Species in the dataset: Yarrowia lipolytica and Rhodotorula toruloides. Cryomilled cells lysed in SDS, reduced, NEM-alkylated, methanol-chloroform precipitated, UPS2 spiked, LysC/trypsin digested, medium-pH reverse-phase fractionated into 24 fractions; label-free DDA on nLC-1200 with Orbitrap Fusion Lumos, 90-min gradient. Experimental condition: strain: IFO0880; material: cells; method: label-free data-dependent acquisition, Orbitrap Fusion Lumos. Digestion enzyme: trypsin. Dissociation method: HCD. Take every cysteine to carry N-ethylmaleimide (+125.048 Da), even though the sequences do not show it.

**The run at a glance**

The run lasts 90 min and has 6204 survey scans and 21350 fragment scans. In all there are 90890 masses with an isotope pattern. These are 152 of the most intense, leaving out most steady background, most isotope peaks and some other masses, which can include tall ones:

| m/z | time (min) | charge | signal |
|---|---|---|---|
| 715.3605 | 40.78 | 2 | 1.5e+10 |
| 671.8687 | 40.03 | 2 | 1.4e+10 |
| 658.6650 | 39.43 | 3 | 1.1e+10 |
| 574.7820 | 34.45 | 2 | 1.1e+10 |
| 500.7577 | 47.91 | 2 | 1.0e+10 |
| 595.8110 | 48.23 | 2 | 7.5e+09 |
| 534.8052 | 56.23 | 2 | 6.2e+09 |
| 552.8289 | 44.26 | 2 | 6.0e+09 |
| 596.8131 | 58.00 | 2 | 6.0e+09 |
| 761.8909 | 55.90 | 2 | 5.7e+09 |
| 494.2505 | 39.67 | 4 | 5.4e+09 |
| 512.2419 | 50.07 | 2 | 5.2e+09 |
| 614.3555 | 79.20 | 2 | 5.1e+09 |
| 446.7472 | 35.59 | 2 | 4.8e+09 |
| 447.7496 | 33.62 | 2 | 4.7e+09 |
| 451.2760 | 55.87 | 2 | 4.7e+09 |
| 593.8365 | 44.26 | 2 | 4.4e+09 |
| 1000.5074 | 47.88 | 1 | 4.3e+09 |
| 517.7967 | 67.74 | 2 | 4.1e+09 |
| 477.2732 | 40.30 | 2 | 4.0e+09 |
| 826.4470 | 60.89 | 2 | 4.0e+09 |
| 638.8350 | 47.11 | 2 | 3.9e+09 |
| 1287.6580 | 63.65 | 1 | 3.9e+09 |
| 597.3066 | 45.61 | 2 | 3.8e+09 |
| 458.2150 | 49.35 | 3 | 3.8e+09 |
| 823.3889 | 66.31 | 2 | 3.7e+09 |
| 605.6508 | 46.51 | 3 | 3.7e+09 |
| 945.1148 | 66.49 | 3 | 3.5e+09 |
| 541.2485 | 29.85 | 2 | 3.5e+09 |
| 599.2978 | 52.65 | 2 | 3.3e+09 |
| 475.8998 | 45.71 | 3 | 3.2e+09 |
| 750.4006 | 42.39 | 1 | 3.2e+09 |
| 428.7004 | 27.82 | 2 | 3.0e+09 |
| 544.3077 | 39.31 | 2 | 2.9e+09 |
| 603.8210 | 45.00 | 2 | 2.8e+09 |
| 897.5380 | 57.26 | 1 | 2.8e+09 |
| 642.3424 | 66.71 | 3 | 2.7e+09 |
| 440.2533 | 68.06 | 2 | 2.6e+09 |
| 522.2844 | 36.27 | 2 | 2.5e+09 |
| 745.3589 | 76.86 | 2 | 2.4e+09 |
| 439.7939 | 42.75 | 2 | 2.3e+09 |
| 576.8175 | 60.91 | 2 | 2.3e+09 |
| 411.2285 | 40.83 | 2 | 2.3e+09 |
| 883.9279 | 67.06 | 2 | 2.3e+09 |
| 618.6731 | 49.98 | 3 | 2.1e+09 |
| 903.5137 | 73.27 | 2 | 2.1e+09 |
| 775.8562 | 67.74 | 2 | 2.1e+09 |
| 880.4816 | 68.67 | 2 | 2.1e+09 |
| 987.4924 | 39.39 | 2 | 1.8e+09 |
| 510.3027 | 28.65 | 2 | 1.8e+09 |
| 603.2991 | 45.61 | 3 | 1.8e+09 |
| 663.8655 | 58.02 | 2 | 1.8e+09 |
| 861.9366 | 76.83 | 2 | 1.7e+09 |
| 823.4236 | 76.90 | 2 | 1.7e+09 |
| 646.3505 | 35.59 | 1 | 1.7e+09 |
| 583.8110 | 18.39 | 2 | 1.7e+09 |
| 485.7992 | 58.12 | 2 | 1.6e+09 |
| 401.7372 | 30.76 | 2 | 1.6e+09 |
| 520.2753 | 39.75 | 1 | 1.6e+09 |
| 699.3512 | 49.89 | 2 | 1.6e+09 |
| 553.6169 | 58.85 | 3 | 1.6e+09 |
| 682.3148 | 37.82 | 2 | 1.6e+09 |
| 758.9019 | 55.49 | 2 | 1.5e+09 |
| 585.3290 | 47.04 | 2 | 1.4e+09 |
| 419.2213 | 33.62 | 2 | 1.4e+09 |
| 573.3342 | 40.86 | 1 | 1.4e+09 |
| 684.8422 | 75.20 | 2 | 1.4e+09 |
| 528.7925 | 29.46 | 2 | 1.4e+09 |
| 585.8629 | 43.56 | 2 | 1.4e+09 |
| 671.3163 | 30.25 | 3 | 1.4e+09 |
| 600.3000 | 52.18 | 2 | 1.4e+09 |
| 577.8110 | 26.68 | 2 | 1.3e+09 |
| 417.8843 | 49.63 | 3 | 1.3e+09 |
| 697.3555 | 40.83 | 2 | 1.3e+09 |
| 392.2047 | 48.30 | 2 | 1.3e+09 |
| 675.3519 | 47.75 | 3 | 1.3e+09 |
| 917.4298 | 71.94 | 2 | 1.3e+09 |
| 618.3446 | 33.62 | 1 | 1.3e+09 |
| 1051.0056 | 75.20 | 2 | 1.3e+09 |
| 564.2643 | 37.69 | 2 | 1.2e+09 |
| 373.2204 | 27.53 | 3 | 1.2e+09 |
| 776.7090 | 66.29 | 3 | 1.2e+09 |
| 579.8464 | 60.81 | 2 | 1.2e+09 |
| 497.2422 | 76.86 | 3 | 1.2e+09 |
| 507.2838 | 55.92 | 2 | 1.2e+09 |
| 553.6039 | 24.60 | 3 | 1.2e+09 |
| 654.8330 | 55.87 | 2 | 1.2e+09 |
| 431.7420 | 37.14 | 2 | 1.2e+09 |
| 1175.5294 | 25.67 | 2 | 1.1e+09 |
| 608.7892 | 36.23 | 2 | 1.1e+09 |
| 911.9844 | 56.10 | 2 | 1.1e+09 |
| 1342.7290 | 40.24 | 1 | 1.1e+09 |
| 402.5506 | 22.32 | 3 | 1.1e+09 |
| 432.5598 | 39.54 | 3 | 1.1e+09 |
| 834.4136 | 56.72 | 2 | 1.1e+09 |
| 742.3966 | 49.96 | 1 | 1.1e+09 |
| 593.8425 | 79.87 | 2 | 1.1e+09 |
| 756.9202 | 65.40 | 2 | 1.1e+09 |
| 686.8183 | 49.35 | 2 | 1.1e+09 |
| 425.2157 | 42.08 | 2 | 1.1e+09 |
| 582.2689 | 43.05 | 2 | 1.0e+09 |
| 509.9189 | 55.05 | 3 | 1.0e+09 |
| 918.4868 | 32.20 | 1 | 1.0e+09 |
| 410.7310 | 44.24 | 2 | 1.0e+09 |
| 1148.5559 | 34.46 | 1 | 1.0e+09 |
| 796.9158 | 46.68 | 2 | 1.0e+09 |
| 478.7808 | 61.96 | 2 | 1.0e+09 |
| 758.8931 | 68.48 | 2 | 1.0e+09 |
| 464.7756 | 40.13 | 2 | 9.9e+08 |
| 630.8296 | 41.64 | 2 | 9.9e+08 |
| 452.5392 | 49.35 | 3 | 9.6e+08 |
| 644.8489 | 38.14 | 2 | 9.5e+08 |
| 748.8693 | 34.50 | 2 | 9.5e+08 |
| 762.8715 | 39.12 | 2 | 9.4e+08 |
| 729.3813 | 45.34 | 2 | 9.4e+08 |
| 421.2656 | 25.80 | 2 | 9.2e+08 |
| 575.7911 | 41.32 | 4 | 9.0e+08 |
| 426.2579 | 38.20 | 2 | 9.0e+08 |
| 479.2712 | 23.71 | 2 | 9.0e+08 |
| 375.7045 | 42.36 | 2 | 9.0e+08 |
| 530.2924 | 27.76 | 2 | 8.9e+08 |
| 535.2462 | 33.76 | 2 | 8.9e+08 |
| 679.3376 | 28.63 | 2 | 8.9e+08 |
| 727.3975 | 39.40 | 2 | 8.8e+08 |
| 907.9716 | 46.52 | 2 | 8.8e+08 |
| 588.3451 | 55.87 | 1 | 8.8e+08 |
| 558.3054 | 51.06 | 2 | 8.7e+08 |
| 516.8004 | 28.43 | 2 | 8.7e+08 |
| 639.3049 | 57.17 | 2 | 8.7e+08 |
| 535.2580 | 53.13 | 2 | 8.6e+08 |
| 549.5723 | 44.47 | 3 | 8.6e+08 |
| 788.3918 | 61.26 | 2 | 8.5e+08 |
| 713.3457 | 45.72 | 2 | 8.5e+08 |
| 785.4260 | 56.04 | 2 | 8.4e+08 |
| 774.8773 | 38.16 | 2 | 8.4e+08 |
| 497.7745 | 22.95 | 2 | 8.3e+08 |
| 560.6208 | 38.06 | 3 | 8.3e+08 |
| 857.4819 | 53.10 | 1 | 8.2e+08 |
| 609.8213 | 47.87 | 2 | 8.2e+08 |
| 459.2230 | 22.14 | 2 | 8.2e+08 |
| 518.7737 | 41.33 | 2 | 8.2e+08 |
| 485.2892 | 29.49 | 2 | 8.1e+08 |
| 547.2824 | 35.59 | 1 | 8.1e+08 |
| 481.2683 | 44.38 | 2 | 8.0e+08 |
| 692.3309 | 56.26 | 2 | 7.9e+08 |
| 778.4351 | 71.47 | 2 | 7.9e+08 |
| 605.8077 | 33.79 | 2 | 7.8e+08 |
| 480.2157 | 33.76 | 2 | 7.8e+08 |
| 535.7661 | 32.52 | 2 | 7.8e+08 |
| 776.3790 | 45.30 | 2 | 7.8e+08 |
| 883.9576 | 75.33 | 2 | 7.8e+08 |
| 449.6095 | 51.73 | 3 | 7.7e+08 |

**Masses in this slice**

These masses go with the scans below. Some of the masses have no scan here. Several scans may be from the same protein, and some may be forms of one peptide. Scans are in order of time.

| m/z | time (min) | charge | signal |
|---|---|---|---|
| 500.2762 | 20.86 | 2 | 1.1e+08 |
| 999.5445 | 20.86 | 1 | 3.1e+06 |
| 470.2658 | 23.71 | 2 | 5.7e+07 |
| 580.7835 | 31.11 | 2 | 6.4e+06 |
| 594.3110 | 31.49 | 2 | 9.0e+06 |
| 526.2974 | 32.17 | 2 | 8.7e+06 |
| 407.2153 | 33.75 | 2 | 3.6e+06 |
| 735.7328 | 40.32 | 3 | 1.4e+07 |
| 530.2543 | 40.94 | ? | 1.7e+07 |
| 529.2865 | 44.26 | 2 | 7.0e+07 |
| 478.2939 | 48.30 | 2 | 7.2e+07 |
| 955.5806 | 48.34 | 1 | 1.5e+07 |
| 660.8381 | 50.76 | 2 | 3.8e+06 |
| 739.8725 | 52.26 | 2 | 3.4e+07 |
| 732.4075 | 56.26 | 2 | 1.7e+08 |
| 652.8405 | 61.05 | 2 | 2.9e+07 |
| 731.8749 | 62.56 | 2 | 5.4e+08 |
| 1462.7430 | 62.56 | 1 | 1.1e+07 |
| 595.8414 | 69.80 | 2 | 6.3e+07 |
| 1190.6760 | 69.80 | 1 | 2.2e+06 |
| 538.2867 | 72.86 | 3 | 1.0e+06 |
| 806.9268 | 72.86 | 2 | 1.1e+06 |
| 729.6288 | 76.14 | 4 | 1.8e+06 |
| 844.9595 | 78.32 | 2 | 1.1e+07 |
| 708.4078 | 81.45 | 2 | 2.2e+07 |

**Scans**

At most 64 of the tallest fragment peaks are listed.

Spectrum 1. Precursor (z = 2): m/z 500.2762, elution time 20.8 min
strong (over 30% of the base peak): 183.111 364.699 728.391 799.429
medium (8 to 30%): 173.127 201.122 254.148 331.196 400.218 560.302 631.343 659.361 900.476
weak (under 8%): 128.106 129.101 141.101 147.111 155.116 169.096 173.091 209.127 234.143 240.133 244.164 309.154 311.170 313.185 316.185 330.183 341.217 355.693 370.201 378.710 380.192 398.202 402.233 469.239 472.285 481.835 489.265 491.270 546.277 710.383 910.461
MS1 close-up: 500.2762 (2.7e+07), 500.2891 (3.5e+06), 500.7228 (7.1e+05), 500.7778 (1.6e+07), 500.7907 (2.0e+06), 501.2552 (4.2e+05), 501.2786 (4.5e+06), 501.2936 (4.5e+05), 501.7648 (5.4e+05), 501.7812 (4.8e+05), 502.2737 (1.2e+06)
ID: VTAPAASAPSK (secure, 99%)
Source protein: FGENESH: predicted gene_6.502 protein (FGENESH: predicted gene_6.502, A0A0K3CDA4)
Fragment assignments: y1 +K = 147.11, y2 +S = 234.14, y3 +P = 331.20, y4 +A = 402.23, y5 +S = 489.27, y6 +A = 560.30, y7 +A = 631.34, y8 +P = 728.39, y8(2+) = 364.70, y9 +A = 799.43, y9(2+) = 400.22, y10 +T = 900.48, b2 +VT = 201.12, y1-H2O = 129.10, y3-H2O = 313.19, y8-H2O = 710.38, y8-H2O(2+) = 355.69, b2-H2O = 183.11, b3-H2O = 254.15, a2 = 173.13, a3 = 244.16, precursor-H2O(2+) = 491.27, internal-AP-CO = 141.10, internal-AP = 169.10, internal-TA = 173.09, internal-APA = 240.13, internal-APAA = 311.17, internal-PAASA = 398.20

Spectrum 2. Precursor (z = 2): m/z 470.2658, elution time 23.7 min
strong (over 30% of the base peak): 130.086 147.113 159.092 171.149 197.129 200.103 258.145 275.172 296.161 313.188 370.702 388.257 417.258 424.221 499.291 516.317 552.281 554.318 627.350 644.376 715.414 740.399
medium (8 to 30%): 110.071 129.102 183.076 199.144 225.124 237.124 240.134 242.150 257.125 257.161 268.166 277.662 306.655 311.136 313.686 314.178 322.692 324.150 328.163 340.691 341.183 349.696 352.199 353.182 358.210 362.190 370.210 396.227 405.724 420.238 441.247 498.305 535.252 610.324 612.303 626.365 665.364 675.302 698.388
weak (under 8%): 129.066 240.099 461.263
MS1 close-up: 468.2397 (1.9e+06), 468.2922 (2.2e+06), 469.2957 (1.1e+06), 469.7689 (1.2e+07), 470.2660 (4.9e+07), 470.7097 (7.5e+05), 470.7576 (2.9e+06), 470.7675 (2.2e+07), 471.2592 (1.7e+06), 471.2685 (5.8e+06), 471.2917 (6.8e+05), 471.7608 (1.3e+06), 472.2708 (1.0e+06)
ID: (pyro)-ELAQQIQK (favoured, 75%)
Source protein: ATP-dependent RNA helicase eIF4A (FGENESH: predicted gene_4.63, A0A0K3CGW5), if the peptide is right
Fragment assignments: y1 +K = 147.11, y2 +Q = 275.17, y3 +I = 388.26, y4 +Q = 516.32, y5 +Q = 644.38, y5(2+) = 322.69, y6 +A = 715.41, y6(2+) = 358.21, b2 +(pyro)-EL = 225.12, b3 +A = 296.16, b4 +Q = 424.22, b5 +Q = 552.28, b6 +I = 665.36, y1-H2O = 129.10, y1-NH3 = 130.09, y2-H2O = 257.16, y2-NH3 = 258.15, y4-H2O = 498.31, y4-NH3 = 499.29, y5-NH3 = 627.35, y5-NH3(2+) = 314.18, y6-NH3 = 698.39, y6-NH3(2+) = 349.70, b5-NH3 = 535.25, a2 = 197.13, a3 = 268.17, a4 = 396.23, precursor-H2O(2+) = 461.26, internal-AQ = 200.10, internal-QI = 242.15, internal-QQ = 257.13, internal-LAQ = 313.19, internal-AQQ = 328.16, internal-QQI = 370.21, internal-LAQQ = 441.25

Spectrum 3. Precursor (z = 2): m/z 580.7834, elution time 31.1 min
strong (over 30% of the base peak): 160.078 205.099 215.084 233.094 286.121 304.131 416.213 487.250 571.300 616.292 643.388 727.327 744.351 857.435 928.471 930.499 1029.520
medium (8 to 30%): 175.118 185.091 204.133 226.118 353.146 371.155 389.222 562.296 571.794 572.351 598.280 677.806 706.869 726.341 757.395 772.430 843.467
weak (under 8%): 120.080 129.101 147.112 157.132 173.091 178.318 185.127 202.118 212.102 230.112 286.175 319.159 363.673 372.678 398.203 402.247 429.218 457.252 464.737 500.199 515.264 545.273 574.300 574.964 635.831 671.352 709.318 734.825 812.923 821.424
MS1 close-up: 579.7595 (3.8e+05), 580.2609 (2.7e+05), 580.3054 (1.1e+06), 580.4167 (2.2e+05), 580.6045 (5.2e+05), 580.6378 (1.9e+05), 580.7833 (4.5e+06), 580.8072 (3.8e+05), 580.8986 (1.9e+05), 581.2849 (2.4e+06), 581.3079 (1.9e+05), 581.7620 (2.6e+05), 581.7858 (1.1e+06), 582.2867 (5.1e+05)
ID: unassigned
A peptide near this m/z would explain some peaks: QTSAEAGLQVR, charge 2, m/z 580.31; its peaks: y1 = 175.12, b2 = 230.11, y3 = 402.25, y5 = 572.35, y6 = 643.39, y7 = 772.43, y8 = 843.47, y9 = 930.50

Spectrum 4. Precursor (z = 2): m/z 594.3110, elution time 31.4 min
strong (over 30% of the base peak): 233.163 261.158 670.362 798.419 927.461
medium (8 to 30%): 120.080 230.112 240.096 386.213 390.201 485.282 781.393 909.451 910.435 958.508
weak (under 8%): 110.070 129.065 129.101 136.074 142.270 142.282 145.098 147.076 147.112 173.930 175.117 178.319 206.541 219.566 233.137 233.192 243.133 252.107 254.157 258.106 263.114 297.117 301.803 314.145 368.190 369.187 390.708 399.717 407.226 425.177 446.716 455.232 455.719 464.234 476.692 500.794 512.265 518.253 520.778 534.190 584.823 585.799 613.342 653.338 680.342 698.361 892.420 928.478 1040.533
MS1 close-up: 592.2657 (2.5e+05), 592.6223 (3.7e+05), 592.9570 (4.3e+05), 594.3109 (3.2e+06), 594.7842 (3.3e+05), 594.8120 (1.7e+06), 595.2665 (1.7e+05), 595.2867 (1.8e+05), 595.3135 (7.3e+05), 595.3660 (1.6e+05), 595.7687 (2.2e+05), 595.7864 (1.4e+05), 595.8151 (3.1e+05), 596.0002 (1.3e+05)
ID: FIEQGQVRPN (secure, 99%)
Source protein: Uncharacterized protein (FGENESH: predicted gene_2.503, A0A0K3C9B2)
Fragment assignments: y2 +PN = 230.11, y3 +R = 386.21, y4 +V = 485.28, y5 +Q = 613.34, y6 +G = 670.36, y7 +Q = 798.42, y7(2+) = 399.72, y8 +E = 927.46, y8(2+) = 464.23, y9 +I = 1040.53, y9(2+) = 520.78, b2 +FI = 261.16, b3 +E = 390.20, b4 +Q = 518.25, b8 = 958.51, y3-NH3 = 369.19, y6-NH3 = 653.34, y7-NH3 = 781.39, y8-H2O = 909.45, y8-NH3 = 910.44, y8-H2O(2+) = 455.23, y8-NH3(2+) = 455.72, y9-NH3(2+) = 512.27, a2 = 233.16, precursor-NH3(2+) = 585.80, internal-EQ-H2O = 240.10, internal-IE = 243.13, internal-EQ = 258.11, internal-QGQ = 314.15, Imm-F = 120.08

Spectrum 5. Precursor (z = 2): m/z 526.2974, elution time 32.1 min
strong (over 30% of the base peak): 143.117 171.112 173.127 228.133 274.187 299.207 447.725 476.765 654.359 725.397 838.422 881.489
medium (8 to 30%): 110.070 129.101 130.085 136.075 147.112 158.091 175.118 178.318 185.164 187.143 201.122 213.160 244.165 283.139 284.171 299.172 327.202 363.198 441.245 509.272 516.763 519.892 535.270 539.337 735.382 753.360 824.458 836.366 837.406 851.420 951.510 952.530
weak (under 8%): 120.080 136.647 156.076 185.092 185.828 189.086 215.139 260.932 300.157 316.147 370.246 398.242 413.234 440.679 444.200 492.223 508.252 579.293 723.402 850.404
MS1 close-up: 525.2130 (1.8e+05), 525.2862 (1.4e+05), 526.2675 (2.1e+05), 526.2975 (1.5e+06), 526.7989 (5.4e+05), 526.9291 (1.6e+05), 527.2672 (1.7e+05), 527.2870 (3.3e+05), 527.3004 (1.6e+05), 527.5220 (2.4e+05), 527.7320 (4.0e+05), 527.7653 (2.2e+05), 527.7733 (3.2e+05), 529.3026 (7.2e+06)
ID: unassigned

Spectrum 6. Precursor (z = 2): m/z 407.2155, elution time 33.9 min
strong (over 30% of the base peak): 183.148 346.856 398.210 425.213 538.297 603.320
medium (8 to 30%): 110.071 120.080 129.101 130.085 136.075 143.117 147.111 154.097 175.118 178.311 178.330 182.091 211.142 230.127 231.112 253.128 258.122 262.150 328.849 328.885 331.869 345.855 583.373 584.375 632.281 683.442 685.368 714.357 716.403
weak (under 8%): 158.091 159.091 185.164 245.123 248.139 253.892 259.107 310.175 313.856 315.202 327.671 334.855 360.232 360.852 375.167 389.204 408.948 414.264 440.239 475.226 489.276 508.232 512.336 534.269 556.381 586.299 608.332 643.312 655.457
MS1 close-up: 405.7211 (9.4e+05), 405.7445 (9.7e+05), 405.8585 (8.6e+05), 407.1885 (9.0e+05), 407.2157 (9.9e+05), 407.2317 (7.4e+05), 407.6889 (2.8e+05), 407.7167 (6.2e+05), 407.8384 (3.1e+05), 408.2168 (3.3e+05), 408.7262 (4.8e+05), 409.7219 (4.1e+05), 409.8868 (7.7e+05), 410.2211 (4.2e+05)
ID: VAFAYSR (favoured, 70%)
Source protein: Uncharacterized protein (YALI1_E21552g, A0A1H6PYQ6, Yarrowia lipolytica), if the peptide is right
Fragment assignments: y1 +R = 175.12, y2 +S = 262.15, y3 +Y = 425.21, y5 +FA = 643.31, y6 +A = 714.36, y1-NH3 = 158.09, y2-NH3 = 245.12, b5-H2O = 534.27, a2 = 143.12, precursor-H2O(2+) = 398.21, Imm-F = 120.08, Imm-Y = 136.08

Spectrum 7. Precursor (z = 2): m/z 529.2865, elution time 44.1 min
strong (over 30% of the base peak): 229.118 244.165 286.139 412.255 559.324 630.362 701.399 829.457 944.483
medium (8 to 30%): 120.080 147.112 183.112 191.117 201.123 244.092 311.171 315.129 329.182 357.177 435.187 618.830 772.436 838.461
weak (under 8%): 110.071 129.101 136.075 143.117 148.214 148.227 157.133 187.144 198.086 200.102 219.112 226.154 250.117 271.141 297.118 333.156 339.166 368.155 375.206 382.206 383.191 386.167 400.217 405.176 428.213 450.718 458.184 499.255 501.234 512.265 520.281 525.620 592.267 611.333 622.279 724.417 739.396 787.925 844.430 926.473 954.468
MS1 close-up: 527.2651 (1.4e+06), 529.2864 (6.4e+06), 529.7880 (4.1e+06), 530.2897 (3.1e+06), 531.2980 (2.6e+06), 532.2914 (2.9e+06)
ID: LDGAAAFPAPK (secure, 99%)
Source protein: Uncharacterized protein (FGENESH: predicted gene_2.503, A0A0K3C9B2)
Fragment assignments: y1 +K = 147.11, y2 +P = 244.17, y4 +PA = 412.26, y5 +F = 559.32, y6 +A = 630.36, y7 +A = 701.40, y8 +A = 772.44, y9 +G = 829.46, y10 +D = 944.48, b2 +LD = 229.12, b3 +G = 286.14, b4 +A = 357.18, b5 +A = 428.21, b6 +A = 499.26, y1-H2O = 129.10, y2-H2O = 226.15, y10-H2O = 926.47, b4-H2O = 339.17, a2 = 201.12, a4 = 329.18, a5 = 400.22, precursor-H2O(2+) = 520.28, internal-AF-CO = 191.12, internal-GAA = 200.10, internal-AF = 219.11, internal-DGA = 244.09, internal-GAAA = 271.14, internal-DGAA = 315.13, Imm-F = 120.08

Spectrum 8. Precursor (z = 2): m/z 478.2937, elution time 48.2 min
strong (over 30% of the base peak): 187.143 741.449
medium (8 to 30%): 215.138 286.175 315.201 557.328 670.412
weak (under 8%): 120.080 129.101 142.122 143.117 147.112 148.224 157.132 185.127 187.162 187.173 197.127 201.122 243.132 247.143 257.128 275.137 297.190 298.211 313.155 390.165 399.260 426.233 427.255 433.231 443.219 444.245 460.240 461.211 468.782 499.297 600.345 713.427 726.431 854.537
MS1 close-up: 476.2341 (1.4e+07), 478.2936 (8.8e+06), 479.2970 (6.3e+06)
ID: TIAIIEPAK (secure, 99%)
Source protein: mRNA 3'-end-processing protein RNA14 (FGENESH: predicted gene_1.89, A0A0K3C5W3)
Fragment assignments: y1 +K = 147.11, y3 +PA = 315.20, y4 +E = 444.25, y5 +I = 557.33, y6 +I = 670.41, y7 +A = 741.45, y8 +I = 854.54, b2 +TI = 215.14, b3 +A = 286.18, b4 +I = 399.26, y1-H2O = 129.10, y2-NH3 = 201.12, y3-H2O = 297.19, y4-H2O = 426.23, b2-H2O = 197.13, a2 = 187.14, internal-IA-CO = 157.13, internal-IA = 185.13, internal-IE = 243.13, internal-IAI = 298.21, internal-AIIE = 427.26

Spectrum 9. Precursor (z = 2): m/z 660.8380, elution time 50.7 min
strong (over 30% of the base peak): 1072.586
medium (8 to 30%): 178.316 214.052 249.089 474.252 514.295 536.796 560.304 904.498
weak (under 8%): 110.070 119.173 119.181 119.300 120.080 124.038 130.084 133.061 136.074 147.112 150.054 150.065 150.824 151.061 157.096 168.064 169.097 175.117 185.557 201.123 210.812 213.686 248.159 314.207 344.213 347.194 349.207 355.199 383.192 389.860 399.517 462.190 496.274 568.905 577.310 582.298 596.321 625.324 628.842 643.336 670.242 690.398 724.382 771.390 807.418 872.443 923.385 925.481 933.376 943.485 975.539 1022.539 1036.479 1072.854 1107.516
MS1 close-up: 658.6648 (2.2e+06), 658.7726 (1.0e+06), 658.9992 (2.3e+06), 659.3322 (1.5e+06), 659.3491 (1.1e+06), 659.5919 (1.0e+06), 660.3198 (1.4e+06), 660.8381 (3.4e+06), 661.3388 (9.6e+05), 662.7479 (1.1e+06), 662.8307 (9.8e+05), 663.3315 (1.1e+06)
ID: TM(ox)PADVLEVTTK (secure, 99%)
Source protein: ATP-dependent RNA helicase eIF4A (FGENESH: predicted gene_4.63, A0A0K3CGW5)
Fragment assignments: y1 +K = 147.11, y2 +T = 248.16, y3 +T = 349.21, y5 +EV = 577.31, y6 +L = 690.40, y8 +DV = 904.50, y9 +A = 975.54, y10 +P = 1072.59, y10(2+) = 536.80, b2 +TM(ox) = 249.09, y1-NH3 = 130.08, precursor-CH4SO(2+) = 628.84, internal-PA = 169.10, internal-VT = 201.12, internal-PADV = 383.19, internal-PADVL = 496.27

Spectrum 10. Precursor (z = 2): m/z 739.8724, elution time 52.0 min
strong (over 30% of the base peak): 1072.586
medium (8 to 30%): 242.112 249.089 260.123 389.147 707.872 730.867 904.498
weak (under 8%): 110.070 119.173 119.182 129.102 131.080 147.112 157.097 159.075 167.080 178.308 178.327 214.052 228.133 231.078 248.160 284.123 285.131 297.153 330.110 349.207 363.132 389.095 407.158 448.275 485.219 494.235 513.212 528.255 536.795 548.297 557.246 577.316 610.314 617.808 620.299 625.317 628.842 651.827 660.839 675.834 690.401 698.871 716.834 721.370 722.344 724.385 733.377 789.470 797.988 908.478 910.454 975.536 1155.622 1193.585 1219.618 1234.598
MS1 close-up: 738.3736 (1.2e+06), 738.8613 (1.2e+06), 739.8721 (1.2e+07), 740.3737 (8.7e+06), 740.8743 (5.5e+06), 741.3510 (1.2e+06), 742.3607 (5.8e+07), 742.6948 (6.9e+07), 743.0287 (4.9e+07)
Against scan 9, this peptide measures about 158.07 Da heavier. The peaks in common include that scan's y2, y3, y5, y6, y8, y9, y10 and y10(2+). Moved by the same mass: that scan's b2 to 407.16 (b4 here).
ID: SATM(ox)PADVLEVTTK (secure, 99%)
Source protein: ATP-dependent RNA helicase eIF4A (FGENESH: predicted gene_4.63, A0A0K3CGW5)
Fragment assignments: y1 +K = 147.11, y2 +T = 248.16, y3 +T = 349.21, y4 +V = 448.28, y5 +E = 577.32, y6 +L = 690.40, y7 +V = 789.47, y8 +D = 904.50, y9 +A = 975.54, y10 +P = 1072.59, y10(2+) = 536.80, y11 +M(ox) = 1219.62, y11(2+) = 610.31, y12(2+) +T = 660.84, b2 +SA = 159.08, b3 +T = 260.12, b4 +M(ox) = 407.16, y1-H2O = 129.10, y11-CH4SO = 1155.62, y12-CH4SO(2+) = 628.84, y12-H2O(2+) = 651.83, b3-H2O = 242.11, b4-H2O = 389.15, a2 = 131.08, precursor-CH4SO(2+) = 707.87, precursor-H2O(2+) = 730.87, internal-TM(ox)-H2O = 231.08, internal-TM(ox) = 249.09, internal-PAD = 284.12, internal-PADVLE = 625.32

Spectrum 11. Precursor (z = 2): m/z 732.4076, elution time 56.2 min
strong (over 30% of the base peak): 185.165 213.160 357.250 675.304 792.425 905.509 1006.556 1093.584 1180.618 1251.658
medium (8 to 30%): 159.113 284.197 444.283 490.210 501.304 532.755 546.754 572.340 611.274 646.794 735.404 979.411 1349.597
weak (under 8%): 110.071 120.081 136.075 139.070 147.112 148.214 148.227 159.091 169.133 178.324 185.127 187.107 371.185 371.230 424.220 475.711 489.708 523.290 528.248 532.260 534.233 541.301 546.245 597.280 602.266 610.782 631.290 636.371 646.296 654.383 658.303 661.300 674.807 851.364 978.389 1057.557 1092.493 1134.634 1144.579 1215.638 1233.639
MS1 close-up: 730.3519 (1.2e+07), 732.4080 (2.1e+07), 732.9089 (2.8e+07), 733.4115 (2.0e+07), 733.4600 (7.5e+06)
ID: VLASSTLGYAGSPLK (secure, 99%)
Source protein: FGENESH: predicted gene_6.502 protein (FGENESH: predicted gene_6.502, A0A0K3CDA4)
Fragment assignments: y1 +K = 147.11, y3 +PL = 357.25, y4 +S = 444.28, y5 +G = 501.30, y6 +A = 572.34, y7 +Y = 735.40, y8 +G = 792.43, y9 +L = 905.51, y10 +T = 1006.56, y11 +S = 1093.58, y12 +S = 1180.62, y13 +A = 1251.66, b2 +VL = 213.16, b3 +A = 284.20, b4 +S = 371.23, y13-H2O = 1233.64, b6-H2O = 541.30, b7-H2O = 654.38, a2 = 185.17, internal-LA = 185.13, Imm-Y = 136.08

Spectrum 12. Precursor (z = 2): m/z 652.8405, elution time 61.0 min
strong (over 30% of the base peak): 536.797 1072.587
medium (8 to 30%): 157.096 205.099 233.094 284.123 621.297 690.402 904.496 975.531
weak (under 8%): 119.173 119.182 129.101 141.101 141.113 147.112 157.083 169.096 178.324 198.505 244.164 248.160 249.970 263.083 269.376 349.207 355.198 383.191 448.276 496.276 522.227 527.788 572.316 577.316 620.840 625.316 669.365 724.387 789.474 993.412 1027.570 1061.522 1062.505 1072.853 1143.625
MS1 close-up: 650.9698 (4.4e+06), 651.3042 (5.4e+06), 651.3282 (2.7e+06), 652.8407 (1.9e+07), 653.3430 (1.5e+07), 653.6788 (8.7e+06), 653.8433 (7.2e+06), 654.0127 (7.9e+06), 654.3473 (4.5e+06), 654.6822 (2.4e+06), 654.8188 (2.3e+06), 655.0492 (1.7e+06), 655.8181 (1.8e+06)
Relative to scan 9, the neutral mass is about 15.99 Da lighter. Shared peaks include that scan's y2, y3, y5, y6, y8, y9, y10 and y10(2+). Shifted by that mass: scan 9's b2 to 233.09.
ID: TMPADVLEVTTK (secure, 99%)
Source protein: ATP-dependent RNA helicase eIF4A (FGENESH: predicted gene_4.63, A0A0K3CGW5)
Fragment assignments: y1 +K = 147.11, y2 +T = 248.16, y3 +T = 349.21, y4 +V = 448.28, y5 +E = 577.32, y6 +L = 690.40, y7 +V = 789.47, y8 +D = 904.50, y9 +A = 975.53, y10 +P = 1072.59, y10(2+) = 536.80, b2 +TM = 233.09, y1-H2O = 129.10, y10-H2O(2+) = 527.79, a2 = 205.10, internal-PA-CO = 141.10, internal-PA = 169.10, internal-PAD = 284.12, internal-PADV = 383.19, internal-PADVL = 496.28, internal-PADVLE = 625.32

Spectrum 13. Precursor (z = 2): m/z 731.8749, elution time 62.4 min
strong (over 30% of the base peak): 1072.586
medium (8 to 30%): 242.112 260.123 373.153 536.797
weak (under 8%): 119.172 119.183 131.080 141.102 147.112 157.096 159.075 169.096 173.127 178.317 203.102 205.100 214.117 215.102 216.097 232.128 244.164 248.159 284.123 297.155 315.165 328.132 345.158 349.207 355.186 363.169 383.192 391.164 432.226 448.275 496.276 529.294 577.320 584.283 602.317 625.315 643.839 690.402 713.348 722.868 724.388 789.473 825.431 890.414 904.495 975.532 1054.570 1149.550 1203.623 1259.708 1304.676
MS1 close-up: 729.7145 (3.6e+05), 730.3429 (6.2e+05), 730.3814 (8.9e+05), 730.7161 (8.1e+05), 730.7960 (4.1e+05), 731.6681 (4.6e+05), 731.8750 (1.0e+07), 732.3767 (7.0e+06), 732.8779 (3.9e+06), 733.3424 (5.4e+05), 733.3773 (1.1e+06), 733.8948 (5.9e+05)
Relative to scan 10, this peptide measures about 15.99 Da lighter. Recurring here: scan 10's y4, y5, y6, y7, y8, y9, y10 and y10(2+). Moved by the same mass, divided by the ion's charge: that scan's b4 to 391.16, y11 to 1203.62, y11(2+) to 602.32.
ID: SATMPADVLEVTTK (secure, 99%)
Source protein: ATP-dependent RNA helicase eIF4A (FGENESH: predicted gene_4.63, A0A0K3CGW5)
Fragment assignments: y1 +K = 147.11, y2 +T = 248.16, y3 +T = 349.21, y4 +V = 448.28, y5 +E = 577.32, y6 +L = 690.40, y7 +V = 789.47, y8 +D = 904.50, y9 +A = 975.53, y10 +P = 1072.59, y10(2+) = 536.80, y11 +M = 1203.62, y11(2+) = 602.32, y12 +T = 1304.68, b2 +SA = 159.08, b3 +T = 260.12, b4 +M = 391.16, y10-H2O = 1054.57, y12-H2O(2+) = 643.84, b3-H2O = 242.11, b4-H2O = 373.15, a2 = 131.08, a3 = 232.13, a4 = 363.17, precursor-H2O(2+) = 722.87, internal-PA-CO = 141.10, internal-PA = 169.10, internal-TT = 203.10, internal-DV = 215.10, internal-PAD = 284.12, internal-PADV = 383.19, internal-PADVL = 496.28, internal-PADVLE = 625.32

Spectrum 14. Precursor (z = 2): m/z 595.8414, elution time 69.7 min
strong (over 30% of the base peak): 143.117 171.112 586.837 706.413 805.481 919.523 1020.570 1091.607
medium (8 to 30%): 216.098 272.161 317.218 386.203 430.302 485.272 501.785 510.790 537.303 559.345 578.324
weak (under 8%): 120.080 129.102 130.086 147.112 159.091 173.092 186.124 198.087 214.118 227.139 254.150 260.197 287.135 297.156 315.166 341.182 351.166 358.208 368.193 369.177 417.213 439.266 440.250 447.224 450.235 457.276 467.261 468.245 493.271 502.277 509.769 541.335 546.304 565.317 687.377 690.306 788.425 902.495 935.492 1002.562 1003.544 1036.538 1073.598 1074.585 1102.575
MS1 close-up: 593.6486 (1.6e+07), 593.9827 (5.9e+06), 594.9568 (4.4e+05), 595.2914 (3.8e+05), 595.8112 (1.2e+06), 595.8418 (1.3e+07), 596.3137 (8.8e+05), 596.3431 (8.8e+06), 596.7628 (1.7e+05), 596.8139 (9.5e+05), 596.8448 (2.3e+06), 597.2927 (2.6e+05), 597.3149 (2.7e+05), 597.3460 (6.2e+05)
ID: VATNVFELGLK (secure, 99%)
Source protein: mRNA 3'-end-processing protein RNA14 (FGENESH: predicted gene_1.89, A0A0K3C5W3)
Fragment assignments: y1 +K = 147.11, y2 +L = 260.20, y3 +G = 317.22, y4 +L = 430.30, y5 +E = 559.35, y6 +F = 706.41, y7 +V = 805.48, y8 +N = 919.52, y9 +T = 1020.57, y9(2+) = 510.79, y10 +A = 1091.61, y10(2+) = 546.30, b2 +VA = 171.11, b3 +T = 272.16, b4 +N = 386.20, b5 +V = 485.27, y1-H2O = 129.10, y1-NH3 = 130.09, y5-H2O = 541.34, y8-NH3 = 902.50, y9-H2O = 1002.56, y9-NH3 = 1003.54, y9-H2O(2+) = 501.79, y9-NH3(2+) = 502.28, y10-H2O = 1073.60, y10-NH3 = 1074.59, y10-H2O(2+) = 537.30, b3-H2O = 254.15, b4-H2O = 368.19, b4-NH3 = 369.18, b5-H2O = 467.26, b5-NH3 = 468.25, a2 = 143.12, a4 = 358.21, a5 = 457.28, precursor-H2O(2+) = 586.84, internal-AT = 173.09, internal-NV-CO = 186.12, internal-TN-H2O = 198.09, internal-NV = 214.12, internal-TN = 216.10, internal-ATN = 287.14, internal-TNV-H2O = 297.16, internal-TNV = 315.17, internal-FELG = 447.22, Imm-F = 120.08
Another precursor seems to contribute: GPTFTADAVVGR, charge 2, m/z 595.81; its peaks: y7 = 687.38, b7 = 690.31, y8 = 788.43, y9 = 935.49, y10 = 1036.54

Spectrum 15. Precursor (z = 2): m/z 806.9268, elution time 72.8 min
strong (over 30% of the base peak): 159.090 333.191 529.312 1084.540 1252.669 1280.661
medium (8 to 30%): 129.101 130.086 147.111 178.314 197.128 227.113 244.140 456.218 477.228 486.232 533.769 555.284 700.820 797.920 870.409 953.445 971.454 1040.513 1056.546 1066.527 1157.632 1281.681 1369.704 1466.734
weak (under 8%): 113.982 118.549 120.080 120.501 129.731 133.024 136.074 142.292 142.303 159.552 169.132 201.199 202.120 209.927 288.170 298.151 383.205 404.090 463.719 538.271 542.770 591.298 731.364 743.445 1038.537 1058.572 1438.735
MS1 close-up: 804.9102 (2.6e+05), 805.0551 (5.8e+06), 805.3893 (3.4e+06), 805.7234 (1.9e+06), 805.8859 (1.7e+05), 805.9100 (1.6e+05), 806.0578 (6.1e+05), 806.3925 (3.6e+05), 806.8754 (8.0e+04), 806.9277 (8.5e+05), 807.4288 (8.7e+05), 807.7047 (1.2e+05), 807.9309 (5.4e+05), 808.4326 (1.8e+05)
ID: SRPDVWETLPVWK (secure, 99%)
Source protein: Uncharacterized protein (FGENESH: predicted gene_2.503, A0A0K3C9B2)
Fragment assignments: y1 +K = 147.11, y2 +W = 333.19, y4 +PV = 529.31, y6 +TL = 743.45, y8 +WE = 1058.57, y9 +V = 1157.63, y11 +PD = 1369.70, b2 +SR = 244.14, b4 +PD = 456.22, b5 +V = 555.28, b7 +WE = 870.41, b8 +T = 971.45, b8(2+) = 486.23, b9 +L = 1084.54, b9(2+) = 542.77, b10(2+) +P = 591.30, b11 +V = 1280.66, b12 +W = 1466.73, y1-H2O = 129.10, y1-NH3 = 130.09, b2-NH3 = 227.11, b8-H2O = 953.45, b8-H2O(2+) = 477.23, b9-H2O = 1066.53, b9-H2O(2+) = 533.77, a9 = 1056.55, a11 = 1252.67, a12 = 1438.74, precursor-H2O(2+) = 797.92, internal-PV-CO = 169.13, internal-PV = 197.13, internal-PVW = 383.21, Imm-W = 159.09

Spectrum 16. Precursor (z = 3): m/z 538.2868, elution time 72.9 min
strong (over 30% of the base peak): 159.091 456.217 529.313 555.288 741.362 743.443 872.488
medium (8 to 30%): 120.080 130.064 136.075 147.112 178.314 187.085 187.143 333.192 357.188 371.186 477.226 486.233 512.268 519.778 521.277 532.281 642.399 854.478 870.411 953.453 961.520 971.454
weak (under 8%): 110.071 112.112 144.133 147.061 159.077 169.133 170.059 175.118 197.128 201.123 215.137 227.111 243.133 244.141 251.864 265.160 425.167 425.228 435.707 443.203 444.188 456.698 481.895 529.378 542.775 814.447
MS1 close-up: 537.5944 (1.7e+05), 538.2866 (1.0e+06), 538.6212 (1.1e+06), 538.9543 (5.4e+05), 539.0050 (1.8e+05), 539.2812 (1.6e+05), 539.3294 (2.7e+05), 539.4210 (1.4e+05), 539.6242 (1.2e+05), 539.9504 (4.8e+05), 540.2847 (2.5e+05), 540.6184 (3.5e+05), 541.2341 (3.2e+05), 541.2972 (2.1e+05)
The same neutral mass as scan 15, at another charge and at about the same time. Recurring here: scan 15's b7, b8, b8(2+), b9(2+), y1, y2, y4 and y6.
ID: SRPDVWETLPVWK (secure, 99%)
Source protein: Uncharacterized protein (FGENESH: predicted gene_2.503, A0A0K3C9B2)
Fragment assignments: y1 +K = 147.11, y2 +W = 333.19, y4 +PV = 529.31, y4(2+) = 265.16, y5 +L = 642.40, y6 +T = 743.44, y7 +E = 872.49, b2 +SR = 244.14, b4 +PD = 456.22, b5 +V = 555.29, b6 +W = 741.36, b6(2+) = 371.19, b7 +E = 870.41, b7(2+) = 435.71, b8 +T = 971.45, b8(2+) = 486.23, b9(2+) +L = 542.78, y7-H2O = 854.48, y8-NH3(2+) = 521.28, b2-NH3 = 227.11, b8-H2O = 953.45, b8-H2O(2+) = 477.23, precursor-H2O(3+) = 532.28, internal-PV-CO = 169.13, internal-TL-CO = 187.14, internal-PV = 197.13, internal-TL = 215.14, Imm-W = 159.09

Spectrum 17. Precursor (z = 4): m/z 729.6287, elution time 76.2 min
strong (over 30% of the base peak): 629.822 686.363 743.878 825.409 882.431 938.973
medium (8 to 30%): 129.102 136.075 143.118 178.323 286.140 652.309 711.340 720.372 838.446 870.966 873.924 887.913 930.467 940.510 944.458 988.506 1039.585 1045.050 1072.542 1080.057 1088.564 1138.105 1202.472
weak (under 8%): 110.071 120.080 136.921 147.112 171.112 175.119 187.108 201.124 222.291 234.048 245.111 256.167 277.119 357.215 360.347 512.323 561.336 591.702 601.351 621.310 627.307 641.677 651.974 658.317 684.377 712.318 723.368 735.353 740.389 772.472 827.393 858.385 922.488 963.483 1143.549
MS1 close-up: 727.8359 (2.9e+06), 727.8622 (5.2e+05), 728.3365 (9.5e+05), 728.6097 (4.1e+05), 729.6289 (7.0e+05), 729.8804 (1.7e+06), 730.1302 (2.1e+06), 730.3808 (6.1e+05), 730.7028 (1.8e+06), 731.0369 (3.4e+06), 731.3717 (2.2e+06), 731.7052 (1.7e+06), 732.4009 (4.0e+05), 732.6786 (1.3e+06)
ID: GIDVQQVSLVINYDLPSSRENYIHR (secure, 99%)
Source protein: ATP-dependent RNA helicase eIF4A (FGENESH: predicted gene_4.63, A0A0K3CGW5)
Fragment assignments: y1 +R = 175.12, y10(2+) = 629.82, y11(2+) +L = 686.36, y12(2+) +D = 743.88, y13(2+) +Y = 825.41, y14(2+) +N = 882.43, y15(2+) +I = 938.97, y16(2+) +V = 988.51, y17(2+) +L = 1045.05, y18(2+) +S = 1088.56, y19(2+) +V = 1138.11, b2 +GI = 171.11, b3 +D = 286.14, b7 = 740.39, b9 +SL = 940.51, b10 +V = 1039.59, y10-NH3(2+) = 621.31, y14-NH3(2+) = 873.92, y15-NH3(2+) = 930.47, y18-NH3(2+) = 1080.06, b7-NH3 = 723.37, a2 = 143.12, internal-VS = 187.11, internal-SL = 201.12, Imm-H = 110.07, Imm-Y = 136.08

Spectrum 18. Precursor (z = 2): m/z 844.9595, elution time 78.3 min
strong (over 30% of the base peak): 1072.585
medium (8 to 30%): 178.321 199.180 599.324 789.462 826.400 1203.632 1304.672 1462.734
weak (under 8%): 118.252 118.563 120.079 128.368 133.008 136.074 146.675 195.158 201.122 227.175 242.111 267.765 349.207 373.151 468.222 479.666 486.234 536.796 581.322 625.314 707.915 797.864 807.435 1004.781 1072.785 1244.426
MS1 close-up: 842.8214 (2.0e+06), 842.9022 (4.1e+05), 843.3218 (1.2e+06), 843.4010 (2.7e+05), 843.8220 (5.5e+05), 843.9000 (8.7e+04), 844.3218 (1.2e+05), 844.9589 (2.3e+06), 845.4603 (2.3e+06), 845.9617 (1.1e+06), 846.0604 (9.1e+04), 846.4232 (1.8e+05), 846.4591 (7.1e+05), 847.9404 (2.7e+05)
Relative to scan 13, this peptide measures about 226.17 Da heavier. Shared peaks include scan 13's y3, y7, y10, y10(2+), y11 and y12.
ID: LLSATMPADVLEVTTK (probable, 90%)
Source protein: ATP-dependent RNA helicase eIF4A (FGENESH: predicted gene_4.63, A0A0K3CGW5)
Fragment assignments: y3 +TTK = 349.21, y7 = 789.46, y10 +PAD = 1072.59, y10(2+) = 536.80, y11 +M = 1203.63, y12 +T = 1304.67, y14 +SA = 1462.73, b2 +LL = 227.18, b6-H2O = 599.32, a2 = 199.18, internal-LS = 201.12, internal-PADVLE = 625.31

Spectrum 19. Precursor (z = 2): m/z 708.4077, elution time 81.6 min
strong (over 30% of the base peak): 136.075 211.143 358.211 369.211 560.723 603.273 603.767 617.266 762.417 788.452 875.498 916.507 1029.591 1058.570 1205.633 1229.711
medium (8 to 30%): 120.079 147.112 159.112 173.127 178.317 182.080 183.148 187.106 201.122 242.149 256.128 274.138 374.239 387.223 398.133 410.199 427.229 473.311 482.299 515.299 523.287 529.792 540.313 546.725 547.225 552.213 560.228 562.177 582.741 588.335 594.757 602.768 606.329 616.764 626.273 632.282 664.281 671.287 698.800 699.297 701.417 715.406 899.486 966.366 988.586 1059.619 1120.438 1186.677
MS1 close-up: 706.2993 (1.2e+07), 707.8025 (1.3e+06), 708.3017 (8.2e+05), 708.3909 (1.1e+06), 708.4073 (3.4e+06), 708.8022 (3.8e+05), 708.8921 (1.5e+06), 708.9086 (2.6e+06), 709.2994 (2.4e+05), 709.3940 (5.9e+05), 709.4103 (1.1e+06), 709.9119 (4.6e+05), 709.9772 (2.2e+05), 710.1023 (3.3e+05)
ID: SVSILQSIDVNLK (secure, 99%)
Source protein: ATP-dependent RNA helicase eIF4A (FGENESH: predicted gene_4.63, A0A0K3CGW5)
Fragment assignments: y1 +K = 147.11, y3 +NL = 374.24, y4 +V = 473.31, y5 +D = 588.34, y6 +I = 701.42, y7 +S = 788.45, y8 +Q = 916.51, y9 +L = 1029.59, y9(2+) = 515.30, y11 +SI = 1229.71, b2 +SV = 187.11, b3 +S = 274.14, b4 +I = 387.22, b7 +LQS = 715.41, y8-NH3 = 899.49, b3-H2O = 256.13, b4-H2O = 369.21, b5-H2O = 482.30, a2 = 159.11

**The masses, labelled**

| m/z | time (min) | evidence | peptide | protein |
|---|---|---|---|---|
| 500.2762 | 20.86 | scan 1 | VTAPAASAPSK | FGENESH: predicted gene_6.502 protein (A0A0K3CDA4) |
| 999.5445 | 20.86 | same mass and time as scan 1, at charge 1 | VTAPAASAPSK | FGENESH: predicted gene_6.502 protein (A0A0K3CDA4) |
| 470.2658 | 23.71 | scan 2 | (pyro)-ELAQQIQK (uncertain) | ATP-dependent RNA helicase eIF4A (A0A0K3CGW5), if the peptide is right |
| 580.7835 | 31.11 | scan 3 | no label | - |
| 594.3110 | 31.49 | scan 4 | FIEQGQVRPN | Uncharacterized protein (A0A0K3C9B2) |
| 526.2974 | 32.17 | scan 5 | no label | - |
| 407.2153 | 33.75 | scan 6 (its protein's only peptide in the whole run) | VAFAYSR (uncertain) | Uncharacterized protein (A0A1H6PYQ6), if the peptide is right (rests on one peptide) |
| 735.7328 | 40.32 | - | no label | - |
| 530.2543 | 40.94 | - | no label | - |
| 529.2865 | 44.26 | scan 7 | LDGAAAFPAPK | Uncharacterized protein (A0A0K3C9B2) |
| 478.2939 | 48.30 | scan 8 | TIAIIEPAK | mRNA 3'-end-processing protein RNA14 (A0A0K3C5W3) |
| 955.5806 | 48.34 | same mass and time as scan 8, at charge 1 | TIAIIEPAK | mRNA 3'-end-processing protein RNA14 (A0A0K3C5W3) |
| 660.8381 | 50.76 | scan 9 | TM(ox)PADVLEVTTK | ATP-dependent RNA helicase eIF4A (A0A0K3CGW5) |
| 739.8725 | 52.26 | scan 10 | SATM(ox)PADVLEVTTK | ATP-dependent RNA helicase eIF4A (A0A0K3CGW5) |
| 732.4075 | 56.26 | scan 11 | VLASSTLGYAGSPLK | FGENESH: predicted gene_6.502 protein (A0A0K3CDA4) |
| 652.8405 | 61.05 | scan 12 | TMPADVLEVTTK | ATP-dependent RNA helicase eIF4A (A0A0K3CGW5) |
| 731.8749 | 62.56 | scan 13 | SATMPADVLEVTTK | ATP-dependent RNA helicase eIF4A (A0A0K3CGW5) |
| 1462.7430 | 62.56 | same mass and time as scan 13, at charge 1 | SATMPADVLEVTTK | ATP-dependent RNA helicase eIF4A (A0A0K3CGW5) |
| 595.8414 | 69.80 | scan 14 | VATNVFELGLK | mRNA 3'-end-processing protein RNA14 (A0A0K3C5W3) |
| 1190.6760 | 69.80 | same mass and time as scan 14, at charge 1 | VATNVFELGLK | mRNA 3'-end-processing protein RNA14 (A0A0K3C5W3) |
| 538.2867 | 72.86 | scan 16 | SRPDVWETLPVWK | Uncharacterized protein (A0A0K3C9B2) |
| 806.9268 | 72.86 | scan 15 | SRPDVWETLPVWK | Uncharacterized protein (A0A0K3C9B2) |
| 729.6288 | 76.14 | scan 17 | GIDVQQVSLVINYDLPSSRENYIHR | ATP-dependent RNA helicase eIF4A (A0A0K3CGW5) |
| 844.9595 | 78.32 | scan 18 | LLSATMPADVLEVTTK | ATP-dependent RNA helicase eIF4A (A0A0K3CGW5) |
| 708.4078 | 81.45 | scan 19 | SVSILQSIDVNLK | ATP-dependent RNA helicase eIF4A (A0A0K3CGW5) |

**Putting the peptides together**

- Scans 1 and 11: 2 peptides of FGENESH: predicted gene_6.502 protein (FGENESH: predicted gene_6.502, A0A0K3CDA4). These scans cover residues 315-325 and 885-899 of its 1516 residues.
- Scans 4, 7, 15 and 16: 3 peptides of Uncharacterized protein (FGENESH: predicted gene_2.503, A0A0K3C9B2). These scans cover residues 172-181, 190-202 and 277-287 of its 305 residues.
- Scans 8 and 14: 2 peptides of mRNA 3'-end-processing protein RNA14 (FGENESH: predicted gene_1.89, A0A0K3C5W3). These scans cover residues 697-707 and 739-747 of its 991 residues.
- Scans 9, 10, 12, 13, 17, 18 and 19: 5 peptides of ATP-dependent RNA helicase eIF4A (FGENESH: predicted gene_4.63, A0A0K3CGW5). These scans cover residues 98-110, 221-236 and 345-369 of its 416 residues. Scan 2 may belong here too.